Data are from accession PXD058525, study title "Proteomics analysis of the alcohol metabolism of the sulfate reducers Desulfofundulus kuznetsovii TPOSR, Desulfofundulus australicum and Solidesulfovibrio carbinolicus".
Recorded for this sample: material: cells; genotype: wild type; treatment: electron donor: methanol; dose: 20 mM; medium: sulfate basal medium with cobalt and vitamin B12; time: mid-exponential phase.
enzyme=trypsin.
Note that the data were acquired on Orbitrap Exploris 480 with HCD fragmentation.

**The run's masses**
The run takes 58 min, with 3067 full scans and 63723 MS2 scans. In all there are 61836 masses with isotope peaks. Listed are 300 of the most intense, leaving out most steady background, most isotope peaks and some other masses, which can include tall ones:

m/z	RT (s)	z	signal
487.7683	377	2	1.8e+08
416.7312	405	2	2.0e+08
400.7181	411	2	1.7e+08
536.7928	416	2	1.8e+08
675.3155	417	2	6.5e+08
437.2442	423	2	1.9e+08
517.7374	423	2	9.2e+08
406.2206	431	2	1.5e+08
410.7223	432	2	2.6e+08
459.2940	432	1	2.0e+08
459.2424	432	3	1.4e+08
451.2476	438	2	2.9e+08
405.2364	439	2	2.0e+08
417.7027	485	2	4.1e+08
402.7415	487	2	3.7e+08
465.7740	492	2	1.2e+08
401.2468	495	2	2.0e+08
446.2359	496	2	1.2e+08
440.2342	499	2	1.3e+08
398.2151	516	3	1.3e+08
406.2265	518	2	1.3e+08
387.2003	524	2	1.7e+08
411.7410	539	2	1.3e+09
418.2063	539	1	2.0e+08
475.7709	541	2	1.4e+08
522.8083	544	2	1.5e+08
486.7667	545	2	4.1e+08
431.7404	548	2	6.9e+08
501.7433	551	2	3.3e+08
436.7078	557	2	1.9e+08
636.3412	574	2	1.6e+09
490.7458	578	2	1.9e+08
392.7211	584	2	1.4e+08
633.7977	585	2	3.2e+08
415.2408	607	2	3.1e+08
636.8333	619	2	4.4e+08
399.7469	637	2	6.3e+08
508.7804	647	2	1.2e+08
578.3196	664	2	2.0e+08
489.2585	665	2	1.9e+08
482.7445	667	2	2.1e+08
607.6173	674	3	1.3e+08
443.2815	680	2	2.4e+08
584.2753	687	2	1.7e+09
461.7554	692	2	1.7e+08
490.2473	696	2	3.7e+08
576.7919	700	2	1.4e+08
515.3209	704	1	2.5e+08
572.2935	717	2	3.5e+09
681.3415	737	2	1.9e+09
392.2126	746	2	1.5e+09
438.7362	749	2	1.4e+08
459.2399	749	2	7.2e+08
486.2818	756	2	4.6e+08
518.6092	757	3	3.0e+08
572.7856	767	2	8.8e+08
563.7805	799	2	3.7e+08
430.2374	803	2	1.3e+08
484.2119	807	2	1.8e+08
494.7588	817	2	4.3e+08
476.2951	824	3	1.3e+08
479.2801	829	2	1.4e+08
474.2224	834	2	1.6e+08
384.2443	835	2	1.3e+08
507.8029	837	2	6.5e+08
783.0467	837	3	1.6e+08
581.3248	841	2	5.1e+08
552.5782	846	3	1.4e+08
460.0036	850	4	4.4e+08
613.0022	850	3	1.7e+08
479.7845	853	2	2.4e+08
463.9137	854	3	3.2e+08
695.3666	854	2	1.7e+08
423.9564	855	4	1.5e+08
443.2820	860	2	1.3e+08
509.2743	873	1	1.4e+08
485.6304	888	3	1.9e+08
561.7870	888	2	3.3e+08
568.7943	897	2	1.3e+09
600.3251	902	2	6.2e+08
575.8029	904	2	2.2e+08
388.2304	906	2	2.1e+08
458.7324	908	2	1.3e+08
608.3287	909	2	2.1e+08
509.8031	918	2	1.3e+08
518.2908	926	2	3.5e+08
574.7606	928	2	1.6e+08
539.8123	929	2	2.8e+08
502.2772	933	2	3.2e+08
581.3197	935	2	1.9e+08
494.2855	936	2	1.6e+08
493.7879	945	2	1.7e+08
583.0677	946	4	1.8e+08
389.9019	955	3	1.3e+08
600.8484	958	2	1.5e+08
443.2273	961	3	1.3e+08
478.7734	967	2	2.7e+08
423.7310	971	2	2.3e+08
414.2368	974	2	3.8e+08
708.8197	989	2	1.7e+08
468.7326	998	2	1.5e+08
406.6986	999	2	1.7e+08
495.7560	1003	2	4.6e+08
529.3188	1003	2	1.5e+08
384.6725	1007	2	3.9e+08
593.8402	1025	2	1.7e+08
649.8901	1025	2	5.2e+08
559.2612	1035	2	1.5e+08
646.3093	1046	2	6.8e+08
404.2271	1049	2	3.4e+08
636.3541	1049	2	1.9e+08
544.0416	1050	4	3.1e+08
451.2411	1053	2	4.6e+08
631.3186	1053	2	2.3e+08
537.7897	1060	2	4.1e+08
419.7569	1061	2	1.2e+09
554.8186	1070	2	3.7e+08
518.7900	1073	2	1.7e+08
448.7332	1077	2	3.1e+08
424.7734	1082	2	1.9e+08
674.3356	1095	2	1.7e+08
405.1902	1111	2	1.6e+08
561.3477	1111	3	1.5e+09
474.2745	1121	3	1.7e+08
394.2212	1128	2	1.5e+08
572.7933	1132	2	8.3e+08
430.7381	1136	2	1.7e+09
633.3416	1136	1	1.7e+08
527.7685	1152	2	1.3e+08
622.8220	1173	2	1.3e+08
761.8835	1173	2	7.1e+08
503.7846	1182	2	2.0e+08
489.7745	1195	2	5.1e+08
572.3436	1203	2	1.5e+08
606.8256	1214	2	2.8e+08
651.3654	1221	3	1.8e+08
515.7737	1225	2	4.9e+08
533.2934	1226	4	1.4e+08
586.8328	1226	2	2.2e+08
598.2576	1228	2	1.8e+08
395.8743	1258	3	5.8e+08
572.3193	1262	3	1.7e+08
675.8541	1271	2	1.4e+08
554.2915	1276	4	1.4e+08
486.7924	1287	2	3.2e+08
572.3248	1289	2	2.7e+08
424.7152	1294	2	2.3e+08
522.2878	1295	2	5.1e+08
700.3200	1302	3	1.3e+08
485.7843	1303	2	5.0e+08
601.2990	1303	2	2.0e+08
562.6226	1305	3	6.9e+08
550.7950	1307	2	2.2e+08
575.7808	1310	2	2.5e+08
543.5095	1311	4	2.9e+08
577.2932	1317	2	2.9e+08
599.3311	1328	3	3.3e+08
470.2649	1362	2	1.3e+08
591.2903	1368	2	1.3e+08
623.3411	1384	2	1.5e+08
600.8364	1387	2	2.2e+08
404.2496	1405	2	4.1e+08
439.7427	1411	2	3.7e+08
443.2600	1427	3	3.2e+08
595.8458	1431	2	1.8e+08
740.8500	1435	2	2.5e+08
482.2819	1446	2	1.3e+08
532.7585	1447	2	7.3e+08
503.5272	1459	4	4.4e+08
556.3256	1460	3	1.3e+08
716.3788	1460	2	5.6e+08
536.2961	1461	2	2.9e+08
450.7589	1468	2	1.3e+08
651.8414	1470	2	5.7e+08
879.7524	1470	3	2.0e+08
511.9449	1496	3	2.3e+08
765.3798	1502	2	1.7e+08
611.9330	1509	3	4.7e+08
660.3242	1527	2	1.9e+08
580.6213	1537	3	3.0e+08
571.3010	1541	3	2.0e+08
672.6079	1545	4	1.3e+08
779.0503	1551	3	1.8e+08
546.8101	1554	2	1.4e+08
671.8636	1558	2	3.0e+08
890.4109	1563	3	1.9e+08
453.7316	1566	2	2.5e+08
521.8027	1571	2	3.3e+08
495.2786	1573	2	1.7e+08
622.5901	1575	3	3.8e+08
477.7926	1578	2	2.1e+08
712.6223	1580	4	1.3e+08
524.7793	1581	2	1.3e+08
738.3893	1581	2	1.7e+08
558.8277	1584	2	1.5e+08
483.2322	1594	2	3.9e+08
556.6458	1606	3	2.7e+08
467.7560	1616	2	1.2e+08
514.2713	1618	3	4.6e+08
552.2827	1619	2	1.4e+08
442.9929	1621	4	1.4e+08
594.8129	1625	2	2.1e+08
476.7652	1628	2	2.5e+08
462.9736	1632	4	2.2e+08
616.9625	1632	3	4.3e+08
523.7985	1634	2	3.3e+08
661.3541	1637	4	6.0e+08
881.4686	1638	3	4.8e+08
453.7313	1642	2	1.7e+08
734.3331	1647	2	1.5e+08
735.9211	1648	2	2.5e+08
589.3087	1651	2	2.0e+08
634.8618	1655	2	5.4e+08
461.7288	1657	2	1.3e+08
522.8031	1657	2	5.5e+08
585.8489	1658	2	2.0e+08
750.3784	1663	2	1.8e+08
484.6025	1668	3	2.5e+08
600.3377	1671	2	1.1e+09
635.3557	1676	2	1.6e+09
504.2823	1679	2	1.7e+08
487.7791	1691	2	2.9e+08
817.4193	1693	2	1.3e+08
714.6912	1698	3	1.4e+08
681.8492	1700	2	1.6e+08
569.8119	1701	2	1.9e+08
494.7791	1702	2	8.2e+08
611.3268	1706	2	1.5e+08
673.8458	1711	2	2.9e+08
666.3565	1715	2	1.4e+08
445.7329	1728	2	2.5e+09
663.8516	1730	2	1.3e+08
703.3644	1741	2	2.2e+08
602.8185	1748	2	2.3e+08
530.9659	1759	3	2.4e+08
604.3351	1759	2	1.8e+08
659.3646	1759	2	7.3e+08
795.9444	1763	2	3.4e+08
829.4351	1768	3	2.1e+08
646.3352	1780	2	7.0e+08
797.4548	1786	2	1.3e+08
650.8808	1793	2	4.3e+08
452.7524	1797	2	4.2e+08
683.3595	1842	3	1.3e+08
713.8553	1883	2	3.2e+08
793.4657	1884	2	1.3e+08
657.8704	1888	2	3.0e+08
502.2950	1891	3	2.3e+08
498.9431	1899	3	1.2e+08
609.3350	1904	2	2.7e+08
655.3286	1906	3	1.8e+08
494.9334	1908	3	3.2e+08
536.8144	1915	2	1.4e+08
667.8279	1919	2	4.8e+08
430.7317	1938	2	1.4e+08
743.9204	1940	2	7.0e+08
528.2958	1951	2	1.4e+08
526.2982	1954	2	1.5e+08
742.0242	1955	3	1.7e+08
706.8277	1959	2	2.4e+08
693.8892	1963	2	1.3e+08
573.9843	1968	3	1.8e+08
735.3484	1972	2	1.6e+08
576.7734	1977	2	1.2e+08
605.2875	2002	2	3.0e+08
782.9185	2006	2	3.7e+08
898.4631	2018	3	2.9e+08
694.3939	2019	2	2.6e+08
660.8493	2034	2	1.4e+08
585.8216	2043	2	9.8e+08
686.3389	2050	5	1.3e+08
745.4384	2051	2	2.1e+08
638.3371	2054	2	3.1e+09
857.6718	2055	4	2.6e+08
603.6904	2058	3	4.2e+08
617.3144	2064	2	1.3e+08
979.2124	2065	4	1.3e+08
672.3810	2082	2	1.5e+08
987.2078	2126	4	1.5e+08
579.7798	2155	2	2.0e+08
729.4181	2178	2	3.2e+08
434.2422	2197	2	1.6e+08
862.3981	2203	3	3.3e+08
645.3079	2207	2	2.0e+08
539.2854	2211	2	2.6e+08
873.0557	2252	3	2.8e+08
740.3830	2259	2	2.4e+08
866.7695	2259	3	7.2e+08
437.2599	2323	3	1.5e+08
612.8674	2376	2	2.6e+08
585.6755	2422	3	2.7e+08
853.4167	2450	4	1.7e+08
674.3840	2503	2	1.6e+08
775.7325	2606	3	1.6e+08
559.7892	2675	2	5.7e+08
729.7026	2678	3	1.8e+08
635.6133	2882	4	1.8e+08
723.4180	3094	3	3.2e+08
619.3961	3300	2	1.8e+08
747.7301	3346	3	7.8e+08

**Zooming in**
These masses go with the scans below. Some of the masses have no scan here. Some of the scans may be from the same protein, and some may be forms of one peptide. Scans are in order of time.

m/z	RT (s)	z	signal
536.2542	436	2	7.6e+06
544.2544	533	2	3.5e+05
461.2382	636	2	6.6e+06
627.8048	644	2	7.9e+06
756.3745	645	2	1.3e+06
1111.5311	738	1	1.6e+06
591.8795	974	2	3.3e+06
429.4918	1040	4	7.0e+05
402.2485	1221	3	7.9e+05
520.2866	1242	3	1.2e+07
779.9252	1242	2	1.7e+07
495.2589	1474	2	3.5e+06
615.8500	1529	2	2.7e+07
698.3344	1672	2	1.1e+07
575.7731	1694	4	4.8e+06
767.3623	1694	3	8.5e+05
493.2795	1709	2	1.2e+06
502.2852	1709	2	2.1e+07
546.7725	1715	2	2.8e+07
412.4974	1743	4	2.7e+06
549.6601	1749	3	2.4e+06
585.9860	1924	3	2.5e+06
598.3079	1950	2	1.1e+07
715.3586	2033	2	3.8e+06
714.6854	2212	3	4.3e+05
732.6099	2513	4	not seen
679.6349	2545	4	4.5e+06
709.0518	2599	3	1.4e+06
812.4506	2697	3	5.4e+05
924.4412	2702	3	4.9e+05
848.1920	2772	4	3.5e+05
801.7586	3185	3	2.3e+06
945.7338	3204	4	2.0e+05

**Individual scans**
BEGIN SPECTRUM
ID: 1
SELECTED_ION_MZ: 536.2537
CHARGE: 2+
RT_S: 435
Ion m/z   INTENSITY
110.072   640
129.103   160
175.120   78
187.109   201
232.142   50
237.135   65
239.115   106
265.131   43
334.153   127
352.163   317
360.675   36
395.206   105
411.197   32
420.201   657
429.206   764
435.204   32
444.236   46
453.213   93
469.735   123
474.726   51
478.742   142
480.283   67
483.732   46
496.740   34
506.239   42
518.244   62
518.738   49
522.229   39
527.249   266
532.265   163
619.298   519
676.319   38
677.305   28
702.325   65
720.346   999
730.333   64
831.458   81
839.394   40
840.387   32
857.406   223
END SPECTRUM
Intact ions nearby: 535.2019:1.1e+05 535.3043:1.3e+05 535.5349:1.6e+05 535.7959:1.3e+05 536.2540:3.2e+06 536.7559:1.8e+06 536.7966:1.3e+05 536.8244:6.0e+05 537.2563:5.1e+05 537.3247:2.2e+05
Top hit: DVHTSHYGR
Confidence: 0.99
Next best: none
Peak annotations: immonium H 110.07, y1 175.12, a2 187.11, y2 232.14, int. VH 237.14, int. HT 239.12, b3-H2O 334.15, b3 352.16, y6(2+) 360.68, y3 395.21, y7-H2O(2+) 420.20, y7(2+) 429.21, b4-H2O 435.20, b4 453.21, y8-H2O(2+) 469.74, y8(2+) 478.74, b5-H2O 522.23, parent-H2O(2+) 527.25, y4 532.27, y5 619.30, b6 677.31, y6 720.35, y7-H2O 839.39, y7-NH3 840.39, y7 857.41

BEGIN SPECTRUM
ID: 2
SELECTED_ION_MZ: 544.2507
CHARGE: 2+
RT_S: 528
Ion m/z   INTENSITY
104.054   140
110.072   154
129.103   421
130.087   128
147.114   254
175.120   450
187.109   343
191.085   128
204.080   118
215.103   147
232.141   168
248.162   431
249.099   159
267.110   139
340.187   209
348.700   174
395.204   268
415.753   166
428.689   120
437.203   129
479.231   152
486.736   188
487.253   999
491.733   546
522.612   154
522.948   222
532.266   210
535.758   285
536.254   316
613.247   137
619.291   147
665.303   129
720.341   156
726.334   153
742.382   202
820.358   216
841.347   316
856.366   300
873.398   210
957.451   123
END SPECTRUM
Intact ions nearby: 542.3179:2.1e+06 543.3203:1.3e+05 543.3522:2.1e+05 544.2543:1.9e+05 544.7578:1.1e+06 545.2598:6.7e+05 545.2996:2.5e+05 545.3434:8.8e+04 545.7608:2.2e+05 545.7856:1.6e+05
Relative to scan 1, the neutral mass is about 15.99 Da heavier. The peaks in common include that scan's y1, y2, y3, y4, y5 and y6. Moved by the same mass, divided by the ion's charge: scan 1's y7 to 873.40, y7(2+) to 437.20, y8(2+) to 486.74.
Top hit: DVH[Oxidation]TSHYGR
Confidence: 0.90
Next best: none
Peak annotations: immonium H 110.07, y1 175.12, a2 187.11, b2 215.10, y2 232.14, y3 395.20, b7(2+) 428.69, y7(2+) 437.20, y8(2+) 486.74, y4 532.27, y5 619.29, y6 720.34, b7 856.37, y7 873.40

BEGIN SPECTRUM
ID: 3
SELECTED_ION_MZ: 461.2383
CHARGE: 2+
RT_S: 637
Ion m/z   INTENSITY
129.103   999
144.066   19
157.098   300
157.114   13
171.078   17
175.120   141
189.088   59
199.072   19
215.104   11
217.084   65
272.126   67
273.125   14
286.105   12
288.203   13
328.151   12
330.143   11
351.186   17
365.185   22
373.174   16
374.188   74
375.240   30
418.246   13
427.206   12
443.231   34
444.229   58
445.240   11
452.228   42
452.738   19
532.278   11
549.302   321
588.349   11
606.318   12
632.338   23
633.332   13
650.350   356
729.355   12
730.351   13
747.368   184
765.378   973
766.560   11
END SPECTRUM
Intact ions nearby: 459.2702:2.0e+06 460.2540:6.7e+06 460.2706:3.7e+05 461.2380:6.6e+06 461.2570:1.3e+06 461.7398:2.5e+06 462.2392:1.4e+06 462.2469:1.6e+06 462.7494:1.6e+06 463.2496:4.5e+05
Top hit: GVDTSSSIR
Confidence: 0.99
Next best: none
Peak annotations: a2 129.10, b2 157.10, int. TS-H2O 171.08, y1 175.12, int. TS 189.09, int. DT-H2O 199.07, int. VD 215.10, int. DT 217.08, b3 272.13, y2 288.20, b4 373.17, y7-H2O(2+) 374.19, y3 375.24, y4-NH3 445.24, parent-H2O(2+) 452.23, y5-NH3 532.28, y5 549.30, y6-H2O 632.34, y6 650.35, y7-H2O 747.37, y7 765.38

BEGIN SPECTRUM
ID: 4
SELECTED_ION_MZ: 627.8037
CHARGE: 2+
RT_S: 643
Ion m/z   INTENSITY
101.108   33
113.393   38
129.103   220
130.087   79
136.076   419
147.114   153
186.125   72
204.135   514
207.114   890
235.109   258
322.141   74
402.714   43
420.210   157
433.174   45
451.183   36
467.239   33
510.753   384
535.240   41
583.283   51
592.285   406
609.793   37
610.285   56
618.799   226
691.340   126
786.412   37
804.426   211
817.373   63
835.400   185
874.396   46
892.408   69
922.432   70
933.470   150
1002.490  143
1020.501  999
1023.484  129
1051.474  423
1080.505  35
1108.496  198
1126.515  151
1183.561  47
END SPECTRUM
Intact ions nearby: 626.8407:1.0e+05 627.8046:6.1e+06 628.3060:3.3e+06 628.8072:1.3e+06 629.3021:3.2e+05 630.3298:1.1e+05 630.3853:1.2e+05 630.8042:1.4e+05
Top hit: AYSEIRDSEGK
Confidence: 0.99
Next best: none
Peak annotations: immonium K 101.11, y1-H2O 129.10, y1-NH3 130.09, immonium Y 136.08, y1 147.11, y2-H2O 186.13, y2 204.14, a2 207.11, b2 235.11, b3 322.14, y7(2+) 402.71, y4 420.21, b4-H2O 433.17, b4 451.18, y8(2+) 467.24, y9(2+) 510.75, y5 535.24, y10-H2O(2+) 583.28, y10(2+) 592.29, parent-H2O(2+) 618.80, y6 691.34, y7-H2O 786.41, y7 804.43, b7 835.40, b8 922.43, y8 933.47, y9-H2O 1002.49, y9 1020.50, a9 1023.48, b9 1051.47, a10 1080.51, b10 1108.50, y10 1183.56

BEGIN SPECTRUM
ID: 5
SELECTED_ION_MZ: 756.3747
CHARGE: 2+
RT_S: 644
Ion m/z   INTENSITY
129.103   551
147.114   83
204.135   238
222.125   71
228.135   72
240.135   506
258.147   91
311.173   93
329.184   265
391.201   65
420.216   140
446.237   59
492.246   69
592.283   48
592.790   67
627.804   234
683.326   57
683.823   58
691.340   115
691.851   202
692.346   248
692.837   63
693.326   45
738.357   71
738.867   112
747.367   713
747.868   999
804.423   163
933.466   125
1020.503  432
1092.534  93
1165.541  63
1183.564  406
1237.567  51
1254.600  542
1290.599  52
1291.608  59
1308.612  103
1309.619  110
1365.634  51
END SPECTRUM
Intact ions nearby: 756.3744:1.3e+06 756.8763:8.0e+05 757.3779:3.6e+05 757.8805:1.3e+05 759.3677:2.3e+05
Compared with scan 4, the neutral mass is about 257.14 Da heavier. Shared peaks include that scan's y2, y4, y6, y7, y8, y9, y10 and y10(2+). Shifted by that mass: that scan's b2 to 492.25 (b4 here), b7 to 1092.53 (b9 here), b9 to 1308.61 (b11 here), b10 to 1365.63 (b12 here).
Top hit: EKAYSEIRDSEGK
Confidence: 0.99
Next best: none
Peak annotations: y1-H2O 129.10, y1 147.11, y2 204.14, b2-H2O 240.14, b2 258.15, b3-H2O 311.17, b3 329.18, y4 420.22, b4 492.25, y10(2+) 592.28, y10(2+) iso1 592.79, y11(2+) 627.80, b12(2+) 683.33, b12(2+) iso1 683.82, y6 691.34, y12(2+) 691.85, y12(2+) iso1 692.35, parent-H2O(2+) 747.37, parent-NH3(2+) 747.87, y7 804.42, y8 933.47, y9 1020.50, b9 1092.53, y10-H2O 1165.54, y10 1183.56, y11-NH3 1237.57, y11 1254.60, b11-H2O 1290.60, b11-H2O iso1 1291.61, b11 1308.61, b11 iso1 1309.62, b12 1365.63

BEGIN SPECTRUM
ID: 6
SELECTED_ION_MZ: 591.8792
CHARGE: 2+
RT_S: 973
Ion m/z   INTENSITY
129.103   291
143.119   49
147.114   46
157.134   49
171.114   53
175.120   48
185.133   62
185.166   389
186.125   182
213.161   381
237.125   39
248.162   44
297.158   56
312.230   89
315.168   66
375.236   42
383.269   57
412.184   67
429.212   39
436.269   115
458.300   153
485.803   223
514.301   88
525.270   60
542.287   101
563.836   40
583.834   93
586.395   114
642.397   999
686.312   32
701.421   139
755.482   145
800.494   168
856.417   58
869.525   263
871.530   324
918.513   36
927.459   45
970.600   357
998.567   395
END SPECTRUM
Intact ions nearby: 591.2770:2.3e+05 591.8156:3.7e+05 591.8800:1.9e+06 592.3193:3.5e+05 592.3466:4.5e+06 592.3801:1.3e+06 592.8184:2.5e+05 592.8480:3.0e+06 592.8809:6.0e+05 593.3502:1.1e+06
Top hit: VIVAVDKPITK
Confidence: 0.99
Next best: none
Peak annotations: y1-H2O 129.10, int. VA-CO 143.12, y1 147.11, int. VA 171.11, a2 185.17, b2 213.16, y2 248.16, b3 312.23, b4 383.27, y8(2+) 436.27, y4 458.30, y9(2+) 485.80, y5 586.40, y6 701.42, y7 800.49, y8 871.53, y9 970.60
Looks chimeric with: GKENLPAVTVR/2 at m/z 592.35, with y1 175.12, b2 186.13, b3 315.17, y3 375.24, b4 429.21, y6 642.40, y7 755.48, y8 869.53, y9 998.57

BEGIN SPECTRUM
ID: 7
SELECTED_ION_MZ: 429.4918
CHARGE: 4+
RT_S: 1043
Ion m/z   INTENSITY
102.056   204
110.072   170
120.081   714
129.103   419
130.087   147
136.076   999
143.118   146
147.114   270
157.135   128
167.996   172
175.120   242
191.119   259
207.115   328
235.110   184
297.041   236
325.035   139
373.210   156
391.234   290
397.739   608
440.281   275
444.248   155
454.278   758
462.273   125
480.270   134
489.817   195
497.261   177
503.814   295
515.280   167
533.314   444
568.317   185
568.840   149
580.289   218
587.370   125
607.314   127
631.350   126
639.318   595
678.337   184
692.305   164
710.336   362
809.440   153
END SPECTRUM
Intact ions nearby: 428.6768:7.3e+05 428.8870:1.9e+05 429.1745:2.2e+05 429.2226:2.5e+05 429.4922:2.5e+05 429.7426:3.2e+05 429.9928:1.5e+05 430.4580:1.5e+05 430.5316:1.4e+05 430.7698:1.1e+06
Top hit: RVRPVGELVENQYR
Confidence: 0.90
Next best: none
Peak annotations: immonium E 102.06, b2-NH3(2+) 120.08, immonium Y 136.08, y1 175.12, b7(2+) 397.74, b8(2+) 454.28, b9(2+) 503.81, y4 580.29, y5-NH3 692.31
Looks chimeric with: IRGMGYYAPEK/3 at m/z 428.89, with y1 147.11, y3 373.21, y4 444.25, b5 515.28, y5 607.31

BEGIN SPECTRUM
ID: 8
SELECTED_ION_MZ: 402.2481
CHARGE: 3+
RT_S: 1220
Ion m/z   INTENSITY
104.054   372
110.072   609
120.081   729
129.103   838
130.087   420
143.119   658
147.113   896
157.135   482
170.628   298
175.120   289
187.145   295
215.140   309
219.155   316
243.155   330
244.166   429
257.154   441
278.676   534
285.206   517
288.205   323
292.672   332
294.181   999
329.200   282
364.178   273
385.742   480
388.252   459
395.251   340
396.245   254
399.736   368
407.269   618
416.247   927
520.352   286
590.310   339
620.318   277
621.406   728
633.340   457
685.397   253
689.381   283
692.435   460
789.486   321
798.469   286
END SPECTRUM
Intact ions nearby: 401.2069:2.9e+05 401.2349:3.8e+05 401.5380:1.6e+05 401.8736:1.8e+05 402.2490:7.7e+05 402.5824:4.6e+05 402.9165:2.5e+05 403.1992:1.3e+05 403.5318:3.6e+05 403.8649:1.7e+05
Top hit: RKMPATILFK
Confidence: 0.99
Next best: none
Peak annotations: immonium M 104.05, immonium F 120.08, y1-H2O 129.10, y1-NH3 130.09, y1 147.11, int. TI-CO 187.15, int. TI 215.14, b4(2+) 257.15, b2 285.21, b5(2+) 292.67, y2 294.18, a3 388.25, y7(2+) 395.25, parent-H2O(3+) 396.25, b7(2+) 399.74, y3 407.27, b3 416.25, y4 520.35, y5 621.41, b6 685.40, y6 692.44, y7 789.49, b7 798.47

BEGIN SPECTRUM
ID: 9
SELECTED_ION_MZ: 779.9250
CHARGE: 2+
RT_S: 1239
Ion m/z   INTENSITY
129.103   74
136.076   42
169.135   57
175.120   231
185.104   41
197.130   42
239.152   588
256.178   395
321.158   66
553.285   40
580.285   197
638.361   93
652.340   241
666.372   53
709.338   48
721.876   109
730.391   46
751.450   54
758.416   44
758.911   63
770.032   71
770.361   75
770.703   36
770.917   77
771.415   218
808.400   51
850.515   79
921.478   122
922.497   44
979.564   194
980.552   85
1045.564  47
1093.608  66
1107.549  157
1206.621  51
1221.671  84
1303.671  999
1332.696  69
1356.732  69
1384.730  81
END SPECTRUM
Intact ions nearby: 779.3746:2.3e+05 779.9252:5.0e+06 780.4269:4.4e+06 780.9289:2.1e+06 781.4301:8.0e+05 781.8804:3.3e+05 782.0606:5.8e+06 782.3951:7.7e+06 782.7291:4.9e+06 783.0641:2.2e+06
Top hit: VRPVGELVENQYR
Confidence: 0.99
Next best: none
Peak annotations: immonium Y 136.08, int. PV-CO 169.14, y1 175.12, int. PV 197.13, b2-NH3 239.15, b2 256.18, y2-NH3 321.16, y4 580.29, b6 638.36, y11(2+) 652.34, y12-NH3(2+) 721.88, y12(2+) 730.39, b7 751.45, parent-H2O(2+) 770.92, parent-NH3(2+) 771.42, y6 808.40, b8 850.52, y7 921.48, b9 979.56, b10 1093.61, y9 1107.55, y10 1206.62, b11 1221.67, y11 1303.67, a12 1356.73, b12 1384.73

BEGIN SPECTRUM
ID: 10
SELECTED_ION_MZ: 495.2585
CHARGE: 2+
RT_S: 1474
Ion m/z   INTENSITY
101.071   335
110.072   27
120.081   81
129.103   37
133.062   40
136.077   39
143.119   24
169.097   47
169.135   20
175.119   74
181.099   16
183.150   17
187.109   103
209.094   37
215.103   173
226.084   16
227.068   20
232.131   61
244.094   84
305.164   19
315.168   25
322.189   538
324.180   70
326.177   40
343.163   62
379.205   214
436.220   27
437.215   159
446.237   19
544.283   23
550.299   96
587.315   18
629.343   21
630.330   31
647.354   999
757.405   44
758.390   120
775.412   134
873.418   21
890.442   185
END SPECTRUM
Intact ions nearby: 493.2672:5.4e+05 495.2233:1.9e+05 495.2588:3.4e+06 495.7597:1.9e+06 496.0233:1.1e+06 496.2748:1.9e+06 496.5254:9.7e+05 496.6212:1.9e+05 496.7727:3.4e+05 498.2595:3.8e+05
Top hit: VDQPLDFR
Confidence: 0.99
Next best: none
Peak annotations: immonium Q 101.07, immonium F 120.08, y1 175.12, a2 187.11, b2 215.10, int. DQ 244.09, y2-NH3 305.16, a3 315.17, y2 322.19, y5(2+) 324.18, b3 343.16, y6-H2O(2+) 379.21, y3 437.22, y4 550.30, y5-H2O 629.34, y5-NH3 630.33, y5 647.35, y6-H2O 757.41, y6-NH3 758.39, y6 775.41, y7-NH3 873.42, y7 890.44

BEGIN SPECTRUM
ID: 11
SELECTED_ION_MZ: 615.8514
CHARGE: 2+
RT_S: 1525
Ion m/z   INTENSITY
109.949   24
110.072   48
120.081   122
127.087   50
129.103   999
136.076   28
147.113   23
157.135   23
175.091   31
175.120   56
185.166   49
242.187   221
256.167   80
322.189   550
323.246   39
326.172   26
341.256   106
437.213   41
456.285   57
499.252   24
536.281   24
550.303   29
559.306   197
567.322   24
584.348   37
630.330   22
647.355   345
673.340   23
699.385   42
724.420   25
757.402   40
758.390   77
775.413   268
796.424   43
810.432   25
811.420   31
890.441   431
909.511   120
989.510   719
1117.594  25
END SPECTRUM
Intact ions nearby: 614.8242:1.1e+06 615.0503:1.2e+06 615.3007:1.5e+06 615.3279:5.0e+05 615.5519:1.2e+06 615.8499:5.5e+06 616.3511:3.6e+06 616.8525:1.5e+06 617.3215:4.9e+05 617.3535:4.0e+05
Against scan 10, this peptide measures about 241.19 Da heavier. Recurring here: that scan's y1, y2, y3, y4, y5, y6 and y7. Moved by the same mass: that scan's b2 to 456.29 (b4 here), b3 to 584.35 (b5 here).
Top hit: LKVDQPLDFR
Confidence: 0.99
Next best: none
Peak annotations: immonium F 120.08, y1 175.12, b2 242.19, y2 322.19, b3-H2O 323.25, int. PLD 326.17, b3 341.26, y3 437.21, b4 456.29, y4 550.30, y9(2+) 559.31, b5-NH3 567.32, b5 584.35, y5-NH3 630.33, y5 647.36, y6-H2O 757.40, y6-NH3 758.39, y6 775.41, y7 890.44, b8 909.51, y8 989.51

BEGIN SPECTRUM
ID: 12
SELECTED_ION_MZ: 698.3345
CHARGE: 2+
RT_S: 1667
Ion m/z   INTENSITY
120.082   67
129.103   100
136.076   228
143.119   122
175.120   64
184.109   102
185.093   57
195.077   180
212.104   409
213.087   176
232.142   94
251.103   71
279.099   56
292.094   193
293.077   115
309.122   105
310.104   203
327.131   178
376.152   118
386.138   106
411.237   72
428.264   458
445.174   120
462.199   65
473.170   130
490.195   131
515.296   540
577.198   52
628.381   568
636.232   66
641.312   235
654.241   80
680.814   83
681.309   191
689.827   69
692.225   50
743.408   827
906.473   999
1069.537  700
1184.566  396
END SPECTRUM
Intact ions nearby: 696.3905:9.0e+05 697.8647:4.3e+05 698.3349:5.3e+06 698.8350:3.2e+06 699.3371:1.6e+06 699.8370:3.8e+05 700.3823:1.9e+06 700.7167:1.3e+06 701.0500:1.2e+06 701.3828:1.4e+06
Top hit: NPDYYDLSPVGR
Confidence: 0.99
Next best: none
Peak annotations: immonium Y 136.08, y1 175.12, a2 184.11, int. SP 185.09, b2-NH3 195.08, b2 212.10, int. PD 213.09, y2 232.14, int. DY-CO 251.10, int. DY 279.10, b3-H2O 309.12, b3-NH3 310.10, b3 327.13, int. PDY 376.15, y4-NH3 411.24, y4 428.26, a4 462.20, b4-NH3 473.17, b4 490.20, y5 515.30, y6 628.38, b5-NH3 636.23, y11(2+) 641.31, int. PDYYD 654.24, parent-NH3(2+) 689.83, y7 743.41, y8 906.47, y9 1069.54, y10 1184.57

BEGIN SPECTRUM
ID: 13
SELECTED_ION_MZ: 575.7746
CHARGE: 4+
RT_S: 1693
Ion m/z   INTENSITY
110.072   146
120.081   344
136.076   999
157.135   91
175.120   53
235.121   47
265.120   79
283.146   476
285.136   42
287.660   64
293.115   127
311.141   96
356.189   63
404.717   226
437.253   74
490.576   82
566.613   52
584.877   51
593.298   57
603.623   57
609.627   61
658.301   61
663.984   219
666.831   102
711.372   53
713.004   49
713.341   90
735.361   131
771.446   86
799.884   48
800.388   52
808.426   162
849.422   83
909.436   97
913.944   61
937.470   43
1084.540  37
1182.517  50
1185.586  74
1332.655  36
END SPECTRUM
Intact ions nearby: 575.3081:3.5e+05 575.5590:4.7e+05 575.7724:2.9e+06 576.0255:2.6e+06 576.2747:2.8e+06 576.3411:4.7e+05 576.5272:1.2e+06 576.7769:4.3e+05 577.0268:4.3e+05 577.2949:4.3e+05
Top hit: YFYEVEHFTFEPHHVYR
Confidence: 0.99
Next best: none
Peak annotations: immonium H 110.07, immonium F 120.08, immonium Y 136.08, y1 175.12, int. PH 235.12, int. YE-CO 265.12, a2 283.15, int. HF 285.14, y4(2+) 287.66, int. YE 293.12, b2 311.14, y5(2+) 356.19, y6(2+) 404.72, y3 437.25, y11(3+) 490.58, y13(3+) 566.61, y9(2+) 593.30, y14(3+) 609.63, y15(3+) 663.98, y10(2+) 666.83, y5 711.37, y16(3+) 713.00, y16(3+) iso1 713.34, y11(2+) 735.36, y12(2+) 799.88, y12(2+) iso1 800.39, y6 808.43, y13(2+) 849.42, y14(2+) 913.94, y7 937.47, y8 1084.54, y9 1185.59, y10 1332.66

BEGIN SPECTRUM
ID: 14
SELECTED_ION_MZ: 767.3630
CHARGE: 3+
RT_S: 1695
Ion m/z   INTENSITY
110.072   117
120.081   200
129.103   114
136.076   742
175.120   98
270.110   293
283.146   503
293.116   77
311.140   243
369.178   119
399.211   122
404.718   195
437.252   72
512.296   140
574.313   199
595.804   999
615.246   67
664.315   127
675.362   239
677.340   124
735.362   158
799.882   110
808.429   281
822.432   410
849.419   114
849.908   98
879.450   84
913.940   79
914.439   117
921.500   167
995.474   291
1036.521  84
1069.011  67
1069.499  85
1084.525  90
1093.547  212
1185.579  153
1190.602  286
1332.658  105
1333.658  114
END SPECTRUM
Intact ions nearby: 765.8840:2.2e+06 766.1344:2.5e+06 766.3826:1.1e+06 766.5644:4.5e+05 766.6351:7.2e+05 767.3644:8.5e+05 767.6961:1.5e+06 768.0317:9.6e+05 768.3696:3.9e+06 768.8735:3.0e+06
The same neutral mass as scan 13, in a different charge state and at about the same time. The peaks in common include that scan's y6(2+), y8, y9, y10, y11(2+), y12(2+), y13(2+) and y14(2+).
Top hit: YFYEVEHFTFEPHHVYR
Confidence: 0.99
Next best: none
Peak annotations: immonium H 110.07, immonium F 120.08, immonium Y 136.08, y1 175.12, a2 283.15, int. YE 293.12, b2 311.14, y6(2+) 404.72, y3 437.25, y4 574.31, y11(2+) 735.36, y12(2+) 799.88, y6 808.43, y13(2+) 849.42, y14(2+) 913.94, y14(2+) iso1 914.44, y15(2+) 995.47, y16(2+) 1069.01, y8 1084.53, y9 1185.58, y10 1332.66, y10 iso1 1333.66

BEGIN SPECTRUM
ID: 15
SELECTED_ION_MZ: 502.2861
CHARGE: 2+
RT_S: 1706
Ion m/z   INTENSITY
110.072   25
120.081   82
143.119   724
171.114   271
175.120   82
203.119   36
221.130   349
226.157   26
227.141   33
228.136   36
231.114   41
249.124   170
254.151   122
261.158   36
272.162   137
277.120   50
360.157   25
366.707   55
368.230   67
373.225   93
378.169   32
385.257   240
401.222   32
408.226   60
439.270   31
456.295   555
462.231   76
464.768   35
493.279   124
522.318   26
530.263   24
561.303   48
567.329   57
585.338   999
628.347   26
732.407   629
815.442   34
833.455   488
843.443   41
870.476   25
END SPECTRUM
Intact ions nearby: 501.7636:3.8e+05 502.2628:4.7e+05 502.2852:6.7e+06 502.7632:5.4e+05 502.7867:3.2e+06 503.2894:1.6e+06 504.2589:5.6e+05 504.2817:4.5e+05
Top hit: GLTFEAPLR
Confidence: 0.99
Next best: none
Peak annotations: immonium F 120.08, a2 143.12, b2 171.11, y1 175.12, int. TF-CO 221.13, int. TF-H2O 231.11, int. TF 249.12, b3-H2O 254.15, b3 272.16, int. FE 277.12, int. TFE-H2O 360.16, y6(2+) 366.71, y3-NH3 368.23, int. TFE 378.17, y3 385.26, b4-H2O 401.22, y7-H2O(2+) 408.23, y4-NH3 439.27, y4 456.30, y8-H2O(2+) 464.77, parent-H2O(2+) 493.28, b5-H2O 530.26, y5-H2O 567.33, y5 585.34, y6 732.41, y7-H2O 815.44, y7 833.46

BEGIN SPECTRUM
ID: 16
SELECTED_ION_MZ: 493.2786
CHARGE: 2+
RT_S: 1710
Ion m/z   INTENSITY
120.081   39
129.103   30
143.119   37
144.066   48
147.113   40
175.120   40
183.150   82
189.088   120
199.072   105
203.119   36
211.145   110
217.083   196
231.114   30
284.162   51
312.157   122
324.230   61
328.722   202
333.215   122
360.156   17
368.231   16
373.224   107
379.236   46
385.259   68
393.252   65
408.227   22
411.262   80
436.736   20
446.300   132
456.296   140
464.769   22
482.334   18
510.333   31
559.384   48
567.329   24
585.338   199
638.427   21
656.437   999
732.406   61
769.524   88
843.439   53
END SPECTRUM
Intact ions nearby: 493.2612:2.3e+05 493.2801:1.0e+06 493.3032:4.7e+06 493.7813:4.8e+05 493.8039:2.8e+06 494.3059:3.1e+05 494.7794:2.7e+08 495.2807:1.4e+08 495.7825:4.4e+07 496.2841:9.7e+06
Against scan 15, this peptide measures about 18.01 Da lighter. Shared peaks include that scan's y1, y3, y4, y5 and y6.
Top hit: GLT[Dehydrated]FEAPLR
Confidence: 0.90
Next best: none
Peak annotations: immonium F 120.08, a2 143.12, y1 175.12, y3-NH3 368.23, y3 385.26, y7(2+) 408.23, y4 456.30, y8(2+) 464.77, y5-H2O 567.33, y5 585.34, y6 732.41

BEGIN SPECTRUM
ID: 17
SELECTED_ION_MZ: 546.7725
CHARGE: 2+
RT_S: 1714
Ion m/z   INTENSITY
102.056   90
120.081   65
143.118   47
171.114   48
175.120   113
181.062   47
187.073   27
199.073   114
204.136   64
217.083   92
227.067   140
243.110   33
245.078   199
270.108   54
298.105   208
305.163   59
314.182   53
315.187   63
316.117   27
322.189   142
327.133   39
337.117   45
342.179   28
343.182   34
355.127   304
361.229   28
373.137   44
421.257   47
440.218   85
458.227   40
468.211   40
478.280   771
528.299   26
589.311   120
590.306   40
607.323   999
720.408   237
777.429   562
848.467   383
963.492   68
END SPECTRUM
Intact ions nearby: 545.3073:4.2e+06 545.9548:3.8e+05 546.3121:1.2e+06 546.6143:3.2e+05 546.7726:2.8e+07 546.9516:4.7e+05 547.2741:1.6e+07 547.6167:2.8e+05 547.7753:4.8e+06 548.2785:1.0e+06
Top hit: EDAGLEGVFR
Confidence: 0.99
Next best: none
Peak annotations: a1 102.06, immonium F 120.08, int. GL-CO 143.12, int. GL 171.11, y1 175.12, int. DA 187.07, a2 217.08, b2-H2O 227.07, b2 245.08, b3-H2O 298.11, y2-NH3 305.16, b3 316.12, y2 322.19, b4-H2O 355.13, b4 373.14, y3 421.26, b5-H2O 468.21, y4 478.28, y5-H2O 589.31, y5 607.32, y6 720.41, y7 777.43, y8 848.47, y9 963.49

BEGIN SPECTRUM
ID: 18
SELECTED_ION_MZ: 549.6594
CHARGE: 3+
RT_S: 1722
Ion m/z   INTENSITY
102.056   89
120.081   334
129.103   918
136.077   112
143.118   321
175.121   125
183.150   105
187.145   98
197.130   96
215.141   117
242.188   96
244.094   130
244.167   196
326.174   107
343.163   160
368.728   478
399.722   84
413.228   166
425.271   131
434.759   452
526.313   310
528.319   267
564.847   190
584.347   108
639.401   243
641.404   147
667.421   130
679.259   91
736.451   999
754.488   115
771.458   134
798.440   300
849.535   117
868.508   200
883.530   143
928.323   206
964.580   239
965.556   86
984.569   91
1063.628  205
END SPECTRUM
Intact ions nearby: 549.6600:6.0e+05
Top hit: LKDAGVVDLPLLHTR
Confidence: 0.99
Next best: none
Peak annotations: y1 175.12, b2 242.19, int. DAG 244.09, int. DLP 326.17, int. DAGV 343.16, y6(2+) 368.73, b8(2+) 399.72, y3 413.23, y7(2+) 425.27, y4 526.31, b6 584.35, y5 639.40, y6 736.45, b8 798.44, y7 849.54, y9 1063.63
Looks chimeric with: LTELIGPLGGK/2 at m/z 549.34, with b2 215.14, y6 528.32, y7 641.40, y8 754.49, y9 883.53

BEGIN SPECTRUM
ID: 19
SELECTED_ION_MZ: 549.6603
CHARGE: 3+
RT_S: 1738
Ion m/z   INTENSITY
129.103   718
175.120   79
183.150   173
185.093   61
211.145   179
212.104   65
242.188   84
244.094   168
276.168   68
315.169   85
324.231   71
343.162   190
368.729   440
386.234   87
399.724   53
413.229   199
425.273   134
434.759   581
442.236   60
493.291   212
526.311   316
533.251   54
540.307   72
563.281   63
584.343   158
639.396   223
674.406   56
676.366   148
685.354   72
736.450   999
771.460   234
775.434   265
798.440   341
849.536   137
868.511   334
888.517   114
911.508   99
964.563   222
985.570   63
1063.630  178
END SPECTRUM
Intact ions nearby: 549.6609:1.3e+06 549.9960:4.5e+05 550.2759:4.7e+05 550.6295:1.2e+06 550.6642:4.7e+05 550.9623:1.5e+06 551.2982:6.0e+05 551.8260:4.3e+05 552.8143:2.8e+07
The same precursor as scan 18 and at about the same time. Shared peaks include that scan's y3, y4, y5, y6, y6(2+), y7, y7(2+) and y9.
Top hit: LKDAGVVDLPLLHTR
Confidence: 0.99
Next best: none
Peak annotations: y1 175.12, int. LP-CO 183.15, int. LP 211.15, b2 242.19, int. DAG 244.09, y2 276.17, int. KDA 315.17, int. LPL 324.23, int. DAGV 343.16, y6(2+) 368.73, b8(2+) 399.72, y3 413.23, y7(2+) 425.27, y4 526.31, b6 584.34, y5 639.40, y6 736.45, b8 798.44, y7 849.54, y8 964.56, y9 1063.63

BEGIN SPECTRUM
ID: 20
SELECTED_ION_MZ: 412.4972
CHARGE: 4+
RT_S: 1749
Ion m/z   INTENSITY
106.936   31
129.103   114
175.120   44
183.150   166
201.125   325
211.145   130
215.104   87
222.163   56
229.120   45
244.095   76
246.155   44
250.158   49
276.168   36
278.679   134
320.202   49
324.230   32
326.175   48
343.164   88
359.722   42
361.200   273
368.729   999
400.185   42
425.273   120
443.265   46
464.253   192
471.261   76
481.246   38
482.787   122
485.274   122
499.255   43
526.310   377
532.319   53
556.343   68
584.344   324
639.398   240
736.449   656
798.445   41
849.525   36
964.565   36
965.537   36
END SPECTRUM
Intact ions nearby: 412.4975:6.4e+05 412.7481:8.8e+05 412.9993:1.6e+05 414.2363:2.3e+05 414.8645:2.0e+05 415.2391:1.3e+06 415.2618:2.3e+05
The same neutral mass as scan 19, at another charge and at about the same time. The peaks in common include that scan's y1, y2, y4, y5, y6, y6(2+), y7(2+) and y8.
Top hit: LKDAGVVDLPLLHTR
Confidence: 0.99
Next best: none
Peak annotations: y1 175.12, int. LP-CO 183.15, int. DL-CO 201.13, int. LP 211.15, int. VD 215.10, int. DL 229.12, int. DAG 244.10, y6(3+) 246.16, y2 276.17, y5(2+) 320.20, int. LPL 324.23, int. DLP 326.18, int. DAGV 343.16, y6-H2O(2+) 359.72, y6(2+) 368.73, y7(2+) 425.27, y8(2+) 482.79, b5 485.27, y4 526.31, y9(2+) 532.32, b6 584.34, y5 639.40, y6 736.45, b8 798.45, y8 964.57

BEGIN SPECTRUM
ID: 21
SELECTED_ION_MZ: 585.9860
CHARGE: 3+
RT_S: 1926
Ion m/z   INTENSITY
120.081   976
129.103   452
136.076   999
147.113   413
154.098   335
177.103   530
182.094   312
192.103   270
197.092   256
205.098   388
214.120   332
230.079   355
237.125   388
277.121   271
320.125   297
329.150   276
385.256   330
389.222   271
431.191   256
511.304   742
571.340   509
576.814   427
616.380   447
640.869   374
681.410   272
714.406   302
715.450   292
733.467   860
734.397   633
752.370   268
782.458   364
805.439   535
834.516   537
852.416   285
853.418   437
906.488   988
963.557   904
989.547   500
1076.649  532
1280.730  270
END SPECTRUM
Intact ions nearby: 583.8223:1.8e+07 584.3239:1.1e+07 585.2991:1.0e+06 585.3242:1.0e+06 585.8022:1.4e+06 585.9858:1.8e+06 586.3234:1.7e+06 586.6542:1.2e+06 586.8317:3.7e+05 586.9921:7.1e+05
Top hit: VNDFGFIETPYKVVK
Confidence: 0.99
Next best: none
Peak annotations: immonium F 120.08, y1-H2O 129.10, immonium Y 136.08, y1 147.11, b2-NH3 197.09, b2 214.12, int. DFG 320.13, b3 329.15, int. PYK 389.22, y11(2+) 640.87, y12(2+) 714.41, y6 733.47, y7 834.52, y8 963.56, y9 1076.65, y11 1280.73
Looks chimeric with: YTTAYWPLR/2 at m/z 585.81, with y3 385.26, y4 571.34, y6 805.44, y7 906.49

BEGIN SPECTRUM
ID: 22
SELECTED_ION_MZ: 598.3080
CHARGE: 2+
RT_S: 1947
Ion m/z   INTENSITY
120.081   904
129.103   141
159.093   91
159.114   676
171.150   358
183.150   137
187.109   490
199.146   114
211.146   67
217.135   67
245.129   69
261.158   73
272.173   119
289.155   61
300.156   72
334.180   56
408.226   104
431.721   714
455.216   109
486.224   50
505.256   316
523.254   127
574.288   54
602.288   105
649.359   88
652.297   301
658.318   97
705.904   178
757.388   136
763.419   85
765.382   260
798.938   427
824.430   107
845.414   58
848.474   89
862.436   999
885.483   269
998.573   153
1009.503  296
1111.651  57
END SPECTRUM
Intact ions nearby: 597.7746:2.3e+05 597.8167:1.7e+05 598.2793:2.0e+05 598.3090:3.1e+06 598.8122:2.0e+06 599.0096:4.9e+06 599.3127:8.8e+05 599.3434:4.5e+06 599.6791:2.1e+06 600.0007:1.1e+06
Top hit: SVFPIEDFNK
Confidence: 0.99
Next best: none
Peak annotations: immonium F 120.08, y1-H2O 129.10, a2 159.11, int. PI-CO 183.15, b2 187.11, int. PI 211.15, int. FP-CO 217.14, int. FP 245.13, y2 261.16, b3 334.18, y3 408.23, y7(2+) 431.72, int. PIED 455.22, y8(2+) 505.26, y4 523.25, int. PIEDF 602.29, y5 652.30, y6 765.38, y7-NH3 845.41, y7 862.44, y8 1009.50
Looks chimeric with: VVADLGELIKVEQEPR/3 at m/z 599.01, with b2 199.15, y2 272.17, y5 658.32, y6 757.39, y7 885.48, y8 998.57, y9 1111.65

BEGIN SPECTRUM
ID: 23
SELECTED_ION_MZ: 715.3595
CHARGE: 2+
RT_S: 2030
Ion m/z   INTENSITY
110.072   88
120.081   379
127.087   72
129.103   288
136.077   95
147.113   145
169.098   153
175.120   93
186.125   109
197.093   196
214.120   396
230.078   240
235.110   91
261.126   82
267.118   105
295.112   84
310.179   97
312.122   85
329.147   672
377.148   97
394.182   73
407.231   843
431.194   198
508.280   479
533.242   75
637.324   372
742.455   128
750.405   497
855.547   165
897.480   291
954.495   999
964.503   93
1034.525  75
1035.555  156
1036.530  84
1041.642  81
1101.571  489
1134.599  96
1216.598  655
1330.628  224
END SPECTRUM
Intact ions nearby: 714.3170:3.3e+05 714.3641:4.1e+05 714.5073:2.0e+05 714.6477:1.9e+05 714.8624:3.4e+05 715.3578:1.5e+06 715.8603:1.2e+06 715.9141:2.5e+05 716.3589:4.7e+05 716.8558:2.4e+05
Relative to scan 21, the neutral mass is about 326.23 Da lighter. The peaks in common include scan 21's b2, b3 and y1. Moved by the same mass: scan 21's y6 to 407.23 (y3 here), y7 to 508.28 (y4 here), y8 to 637.32 (y5 here), y9 to 750.41 (y6 here), y11 to 954.50 (y8 here).
Top hit: VNDFGFIETPYK
Confidence: 0.99
Next best: none
Peak annotations: immonium F 120.08, y1-H2O 129.10, immonium Y 136.08, y1 147.11, a2 186.13, b2-NH3 197.09, b2 214.12, int. ND 230.08, int. PY 261.13, y2 310.18, b3-NH3 312.12, b3 329.15, int. NDF 377.15, y3 407.23, y4 508.28, b5 533.24, y5 637.32, y6 750.41, y7 897.48, y8 954.50, y9 1101.57, y10 1216.60, y11 1330.63

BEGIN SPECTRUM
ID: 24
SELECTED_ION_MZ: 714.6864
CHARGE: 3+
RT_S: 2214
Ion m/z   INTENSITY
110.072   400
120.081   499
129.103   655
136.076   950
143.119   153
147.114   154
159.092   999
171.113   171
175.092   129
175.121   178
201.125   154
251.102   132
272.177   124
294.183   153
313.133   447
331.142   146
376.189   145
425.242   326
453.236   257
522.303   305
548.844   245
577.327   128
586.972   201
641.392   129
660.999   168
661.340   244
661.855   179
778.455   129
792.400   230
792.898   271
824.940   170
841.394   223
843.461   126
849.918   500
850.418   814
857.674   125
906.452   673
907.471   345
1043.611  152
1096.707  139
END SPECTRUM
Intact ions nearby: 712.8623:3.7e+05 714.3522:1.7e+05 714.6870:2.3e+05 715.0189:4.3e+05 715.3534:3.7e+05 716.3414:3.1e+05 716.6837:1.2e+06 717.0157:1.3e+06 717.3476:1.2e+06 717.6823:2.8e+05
Top hit: GSWLDFDYDHKDILYVR
Confidence: 0.90
Next best: none
Peak annotations: immonium H 110.07, immonium F 120.08, immonium Y 136.08, immonium W 159.09, y1 175.12, b3-H2O 313.13, b3 331.14, int. LDF 376.19, y8(2+) 522.30, y10(2+) 661.34, y6 778.46, y12(2+) 792.40, y12(2+) iso1 792.90, y13-NH3(2+) 841.39, y13(2+) 849.92, y13(2+) iso1 850.42, y14(2+) 906.45, y8 1043.61

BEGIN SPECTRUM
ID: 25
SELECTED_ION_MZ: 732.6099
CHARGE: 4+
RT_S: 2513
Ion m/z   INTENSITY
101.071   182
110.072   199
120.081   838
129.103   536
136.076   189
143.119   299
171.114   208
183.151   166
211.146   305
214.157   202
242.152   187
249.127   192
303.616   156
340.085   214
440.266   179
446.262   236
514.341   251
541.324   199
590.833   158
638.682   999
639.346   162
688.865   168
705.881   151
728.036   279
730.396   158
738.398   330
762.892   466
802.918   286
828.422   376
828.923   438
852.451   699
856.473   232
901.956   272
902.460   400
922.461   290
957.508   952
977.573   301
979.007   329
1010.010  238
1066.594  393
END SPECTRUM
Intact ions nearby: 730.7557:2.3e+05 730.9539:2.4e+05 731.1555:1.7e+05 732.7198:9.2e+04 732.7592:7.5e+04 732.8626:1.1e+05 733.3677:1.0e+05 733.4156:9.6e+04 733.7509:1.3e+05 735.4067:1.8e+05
Top hit: EFFGTSQLSQFMDQTNPLSEVTHKR
Confidence: 0.90
Next best: none
Peak annotations: immonium Q 101.07, immonium H 110.07, immonium F 120.08, a2 249.13, y3 440.27, y4 541.32, y10(2+) 590.83, y13(2+) 762.89, y14(2+) 828.42, y14(2+) iso1 828.92, y7 856.47, y15(2+) 901.96, y15(2+) iso1 902.46, y9 1066.59

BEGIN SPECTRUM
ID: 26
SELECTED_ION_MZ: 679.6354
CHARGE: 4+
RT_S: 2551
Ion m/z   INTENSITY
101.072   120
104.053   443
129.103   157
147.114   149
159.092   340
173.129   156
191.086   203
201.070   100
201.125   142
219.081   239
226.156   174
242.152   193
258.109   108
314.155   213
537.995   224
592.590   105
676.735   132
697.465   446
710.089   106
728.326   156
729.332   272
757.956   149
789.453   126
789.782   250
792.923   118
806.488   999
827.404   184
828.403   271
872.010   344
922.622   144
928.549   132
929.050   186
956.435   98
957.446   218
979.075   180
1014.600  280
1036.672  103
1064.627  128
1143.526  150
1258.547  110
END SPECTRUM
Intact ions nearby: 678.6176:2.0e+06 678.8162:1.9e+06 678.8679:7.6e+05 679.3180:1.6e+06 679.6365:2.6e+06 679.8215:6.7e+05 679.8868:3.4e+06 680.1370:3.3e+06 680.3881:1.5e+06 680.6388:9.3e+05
Top hit: MSLQEVATLMPHDLINPKPVAAVLK
Confidence: 0.90
Next best: none
Peak annotations: immonium Q 101.07, immonium M 104.05, y1-H2O 129.10, y1 147.11, int. SL-CO 173.13, a2 191.09, b2-H2O 201.07, int. SL 201.13, b2 219.08, int. PK 226.16, int. LQ 242.15, int. QE 258.11, b3-H2O 314.16, y15(3+) 538.00, y19(3+) 676.74, y7 697.47, y14(2+) 757.96, y15(2+) 806.49, y16(2+) 872.01, y9 922.62, y17(2+) 928.55, y17(2+) iso1 929.05, y18(2+) 979.08, y19(2+) 1014.60

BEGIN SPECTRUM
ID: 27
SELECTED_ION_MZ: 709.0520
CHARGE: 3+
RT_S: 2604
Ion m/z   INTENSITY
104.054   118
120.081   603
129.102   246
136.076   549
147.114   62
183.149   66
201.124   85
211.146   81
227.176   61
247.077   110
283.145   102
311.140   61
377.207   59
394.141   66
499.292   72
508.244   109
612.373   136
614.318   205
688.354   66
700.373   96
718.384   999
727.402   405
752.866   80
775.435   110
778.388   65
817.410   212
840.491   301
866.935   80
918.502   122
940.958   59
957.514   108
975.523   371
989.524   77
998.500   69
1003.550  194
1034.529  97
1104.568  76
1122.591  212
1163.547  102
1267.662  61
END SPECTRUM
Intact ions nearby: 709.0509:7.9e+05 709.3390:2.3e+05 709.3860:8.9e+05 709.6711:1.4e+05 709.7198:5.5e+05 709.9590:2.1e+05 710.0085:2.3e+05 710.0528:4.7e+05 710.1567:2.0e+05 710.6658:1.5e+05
Top hit: DIKEQIIYFGTVPLMTEK
Confidence: 0.99
Next best: none
Peak annotations: immonium M 104.05, immonium F 120.08, y1-H2O 129.10, immonium Y 136.08, y1 147.11, int. PL-CO 183.15, a2 201.12, int. PL 211.15, int. II 227.18, int. YF-CO 283.15, int. YF 311.14, y3 377.21, int. IKEQ 499.29, y4 508.24, b5 614.32, y6-H2O 700.37, y6 718.38, b6 727.40, b7 840.49, y8 918.50, y9-H2O 957.51, y9 975.52, b8 1003.55, y10 1122.59

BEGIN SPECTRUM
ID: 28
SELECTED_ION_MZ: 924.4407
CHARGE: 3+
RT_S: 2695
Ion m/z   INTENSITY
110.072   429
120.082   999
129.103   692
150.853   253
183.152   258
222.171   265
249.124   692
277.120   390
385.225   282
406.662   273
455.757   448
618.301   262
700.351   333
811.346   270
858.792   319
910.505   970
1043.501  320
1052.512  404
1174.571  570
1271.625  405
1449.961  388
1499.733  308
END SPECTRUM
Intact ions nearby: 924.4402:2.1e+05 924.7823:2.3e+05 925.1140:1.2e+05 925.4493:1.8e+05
Top hit: EFFGTSQLSQFMDQTNPLSEVTHK
Confidence: 0.90
Next best: none
Peak annotations: immonium H 110.07, immonium F 120.08, y1-H2O 129.10, a2 249.12, b2 277.12, y3 385.23, y8(2+) 455.76, y8 910.51, y18-NH3(2+) 1043.50, y21(2+) 1174.57, y13 1499.73

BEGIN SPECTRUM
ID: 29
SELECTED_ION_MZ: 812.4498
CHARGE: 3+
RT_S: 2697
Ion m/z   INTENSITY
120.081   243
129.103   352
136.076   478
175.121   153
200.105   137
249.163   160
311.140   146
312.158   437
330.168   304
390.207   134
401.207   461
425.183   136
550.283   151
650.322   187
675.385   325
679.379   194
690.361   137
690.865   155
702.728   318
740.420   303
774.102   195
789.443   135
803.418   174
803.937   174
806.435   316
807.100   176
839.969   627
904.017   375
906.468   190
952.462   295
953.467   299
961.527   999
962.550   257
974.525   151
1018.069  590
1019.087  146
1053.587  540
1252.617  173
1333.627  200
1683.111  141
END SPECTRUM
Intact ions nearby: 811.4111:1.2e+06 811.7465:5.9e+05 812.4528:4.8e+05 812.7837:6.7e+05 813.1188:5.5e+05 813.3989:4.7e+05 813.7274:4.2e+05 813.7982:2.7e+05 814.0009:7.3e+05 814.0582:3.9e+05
Top hit: DTLALDKTIDTITAQVEIYRR
Confidence: 0.90
Next best: none
Peak annotations: immonium Y 136.08, y1 175.12, int. AQ 200.11, b3-H2O 312.16, b3 330.17, b4 401.21, y11(2+) 675.39, y18(3+) 702.73, y19(3+) 740.42, y20(3+) 774.10, y13(2+) 789.44, parent-H2O(3+) 806.44, y14(2+) 839.97, y15(2+) 904.02, b17-NH3(2+) 906.47, y16(2+) 961.53, y17(2+) 1018.07, y18(2+) 1053.59

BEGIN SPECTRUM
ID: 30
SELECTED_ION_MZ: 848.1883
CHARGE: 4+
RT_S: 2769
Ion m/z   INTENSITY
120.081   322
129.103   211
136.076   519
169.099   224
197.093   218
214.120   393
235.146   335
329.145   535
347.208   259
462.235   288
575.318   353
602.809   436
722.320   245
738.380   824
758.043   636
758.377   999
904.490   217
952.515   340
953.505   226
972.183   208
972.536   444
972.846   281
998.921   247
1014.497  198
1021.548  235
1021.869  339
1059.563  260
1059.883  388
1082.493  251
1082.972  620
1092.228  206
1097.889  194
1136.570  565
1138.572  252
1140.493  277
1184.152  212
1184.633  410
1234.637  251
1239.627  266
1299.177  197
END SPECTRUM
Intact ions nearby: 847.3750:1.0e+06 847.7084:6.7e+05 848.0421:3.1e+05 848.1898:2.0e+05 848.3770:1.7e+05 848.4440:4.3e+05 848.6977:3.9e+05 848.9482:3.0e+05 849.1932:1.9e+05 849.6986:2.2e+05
Top hit: VNDFGFIETPYKVVKDGQLTGETIYLDATR
Confidence: 0.90
Next best: none
Peak annotations: immonium F 120.08, immonium Y 136.08, b2-NH3 197.09, b2 214.12, b3 329.15, y3 347.21, y4 462.24, y5 575.32, y6 738.38, y8 952.52, y26(3+) 972.18, y28(3+) 1059.56, y10 1138.57, y21(2+) 1184.15, y22(2+) 1234.64, y11 1239.63, y23(2+) 1299.18

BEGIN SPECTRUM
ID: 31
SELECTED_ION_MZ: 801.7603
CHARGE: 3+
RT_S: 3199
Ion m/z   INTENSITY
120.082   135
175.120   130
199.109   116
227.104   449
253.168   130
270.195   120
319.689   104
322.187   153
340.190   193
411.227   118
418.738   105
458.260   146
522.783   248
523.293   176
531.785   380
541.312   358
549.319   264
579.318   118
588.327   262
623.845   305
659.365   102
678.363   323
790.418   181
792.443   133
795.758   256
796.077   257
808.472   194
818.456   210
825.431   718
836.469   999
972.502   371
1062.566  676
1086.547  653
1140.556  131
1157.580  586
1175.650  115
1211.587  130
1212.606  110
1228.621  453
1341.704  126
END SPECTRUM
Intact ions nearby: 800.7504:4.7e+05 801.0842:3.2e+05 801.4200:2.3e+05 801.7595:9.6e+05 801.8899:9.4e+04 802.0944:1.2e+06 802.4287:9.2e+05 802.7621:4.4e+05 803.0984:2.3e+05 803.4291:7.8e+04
Top hit: LRPSSPPTPEIAANFFENLFR
Confidence: 0.99
Next best: none
Peak annotations: immonium F 120.08, y1 175.12, int. PT 199.11, int. PE 227.10, b2-NH3 253.17, b2 270.20, b6(2+) 319.69, y2 322.19, int. PEI 340.19, int. PEIA 411.23, b8(2+) 418.74, b9-H2O(2+) 458.26, b10-H2O(2+) 522.78, b10(2+) 531.79, b5 541.31, y4 549.32, b11-H2O(2+) 579.32, b11(2+) 588.33, b12(2+) 623.85, b13(2+) 659.37, y5 678.36, parent-H2O(3+) 795.76, parent-NH3(3+) 796.08, a8 808.47, b8-H2O 818.46, y6 825.43, b8 836.47, y7 972.50, b10 1062.57, y8 1086.55, y9-NH3 1140.56, y9 1157.58, b11 1175.65, y10-NH3 1211.59, y10 1228.62, y11 1341.70

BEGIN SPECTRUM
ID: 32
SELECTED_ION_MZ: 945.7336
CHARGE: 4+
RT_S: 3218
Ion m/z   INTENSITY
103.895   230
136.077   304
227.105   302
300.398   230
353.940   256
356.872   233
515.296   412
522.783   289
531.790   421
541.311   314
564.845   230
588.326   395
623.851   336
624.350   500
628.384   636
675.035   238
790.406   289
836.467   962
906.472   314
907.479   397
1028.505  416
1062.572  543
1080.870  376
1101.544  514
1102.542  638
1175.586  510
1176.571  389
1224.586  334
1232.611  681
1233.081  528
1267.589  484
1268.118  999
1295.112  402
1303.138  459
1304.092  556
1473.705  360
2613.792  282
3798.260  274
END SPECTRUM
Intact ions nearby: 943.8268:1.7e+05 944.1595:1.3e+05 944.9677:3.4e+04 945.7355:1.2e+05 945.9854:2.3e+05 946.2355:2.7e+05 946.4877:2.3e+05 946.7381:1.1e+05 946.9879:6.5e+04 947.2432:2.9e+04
Relative to scan 31, this peptide measures about 1376.65 Da heavier. Recurring here: scan 31's b5, b8, b10, b10(2+), b11(2+) and b12(2+).
Top hit: LRPSSPPTPEIAANFFENLFRNPDYYDLSPVGR
Confidence: 0.90
Next best: none
Peak annotations: immonium Y 136.08, y5 515.30, b10-H2O(2+) 522.78, b10(2+) 531.79, b5 541.31, b11(2+) 588.33, b12(2+) 623.85, b12(2+) iso1 624.35, y6 628.38, b8 836.47, y8 906.47, b10 1062.57, y18(2+) 1101.54, y21(2+) 1267.59, y22(2+) 1303.14

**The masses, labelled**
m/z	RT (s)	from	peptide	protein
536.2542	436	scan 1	DVHTSHYGR	rpoB
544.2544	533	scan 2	DVH[Oxidation]TSHYGR	rpoB
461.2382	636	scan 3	GVDTSSSIR	rpoB
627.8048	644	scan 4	AYSEIRDSEGK	rpoB
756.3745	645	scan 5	EKAYSEIRDSEGK	rpoB
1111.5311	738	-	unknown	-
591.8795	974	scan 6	VIVAVDKPITK	rpoB
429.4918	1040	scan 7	RVRPVGELVENQYR	rpoB
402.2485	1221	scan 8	RKMPATILFK	rpoB
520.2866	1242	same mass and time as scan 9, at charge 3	VRPVGELVENQYR	rpoB
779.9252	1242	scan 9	VRPVGELVENQYR	rpoB
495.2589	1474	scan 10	VDQPLDFR	rpoB
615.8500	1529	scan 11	LKVDQPLDFR	rpoB
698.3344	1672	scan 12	NPDYYDLSPVGR	rpoB
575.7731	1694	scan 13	YFYEVEHFTFEPHHVYR	rpoB
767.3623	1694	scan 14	YFYEVEHFTFEPHHVYR	rpoB
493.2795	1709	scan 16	GLT[Dehydrated]FEAPLR	rpoB
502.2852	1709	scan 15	GLTFEAPLR	rpoB
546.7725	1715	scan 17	EDAGLEGVFR	rpoB
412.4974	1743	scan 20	LKDAGVVDLPLLHTR	rpoB
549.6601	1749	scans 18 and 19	LKDAGVVDLPLLHTR	rpoB
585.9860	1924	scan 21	VNDFGFIETPYKVVK	rpoB
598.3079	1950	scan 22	SVFPIEDFNK	rpoB
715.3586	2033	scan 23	VNDFGFIETPYK	rpoB
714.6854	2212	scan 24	GSWLDFDYDHKDILYVR	rpoB
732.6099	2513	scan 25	EFFGTSQLSQFMDQTNPLSEVTHKR	rpoB
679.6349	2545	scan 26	MSLQEVATLMPHDLINPKPVAAVLK	rpoB
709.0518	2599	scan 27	DIKEQIIYFGTVPLMTEK	rpoB
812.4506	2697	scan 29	DTLALDKTIDTITAQVEIYRR	rpoB
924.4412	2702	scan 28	EFFGTSQLSQFMDQTNPLSEVTHK	rpoB
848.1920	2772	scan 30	VNDFGFIETPYKVVKDGQLTGETIYLDATR	rpoB
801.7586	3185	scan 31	LRPSSPPTPEIAANFFENLFR	rpoB
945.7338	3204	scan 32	LRPSSPPTPEIAANFFENLFRNPDYYDLSPVGR	rpoB

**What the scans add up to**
- Scans 1, 2, 3, 4, 5, 6, 7, 8, 9, 10, 11, 12, 13, 14, 15, 16, 17, 18, 19, 20, 21, 22, 23, 24, 25, 26, 27, 28, 29, 30, 31 and 32: 27 peptides of DNA-directed RNA polymerase subunit beta (rpoB, A0A4P6HLU9, Solidesulfovibrio carbinolicus). These scans cover residues 42-61, 86-94, 115-132, 180-196, 201-210, 222-238, 248-271, 325-402, 409-418, 452-465, 479-528, 549-557 and 581-610 of its 1369 residues.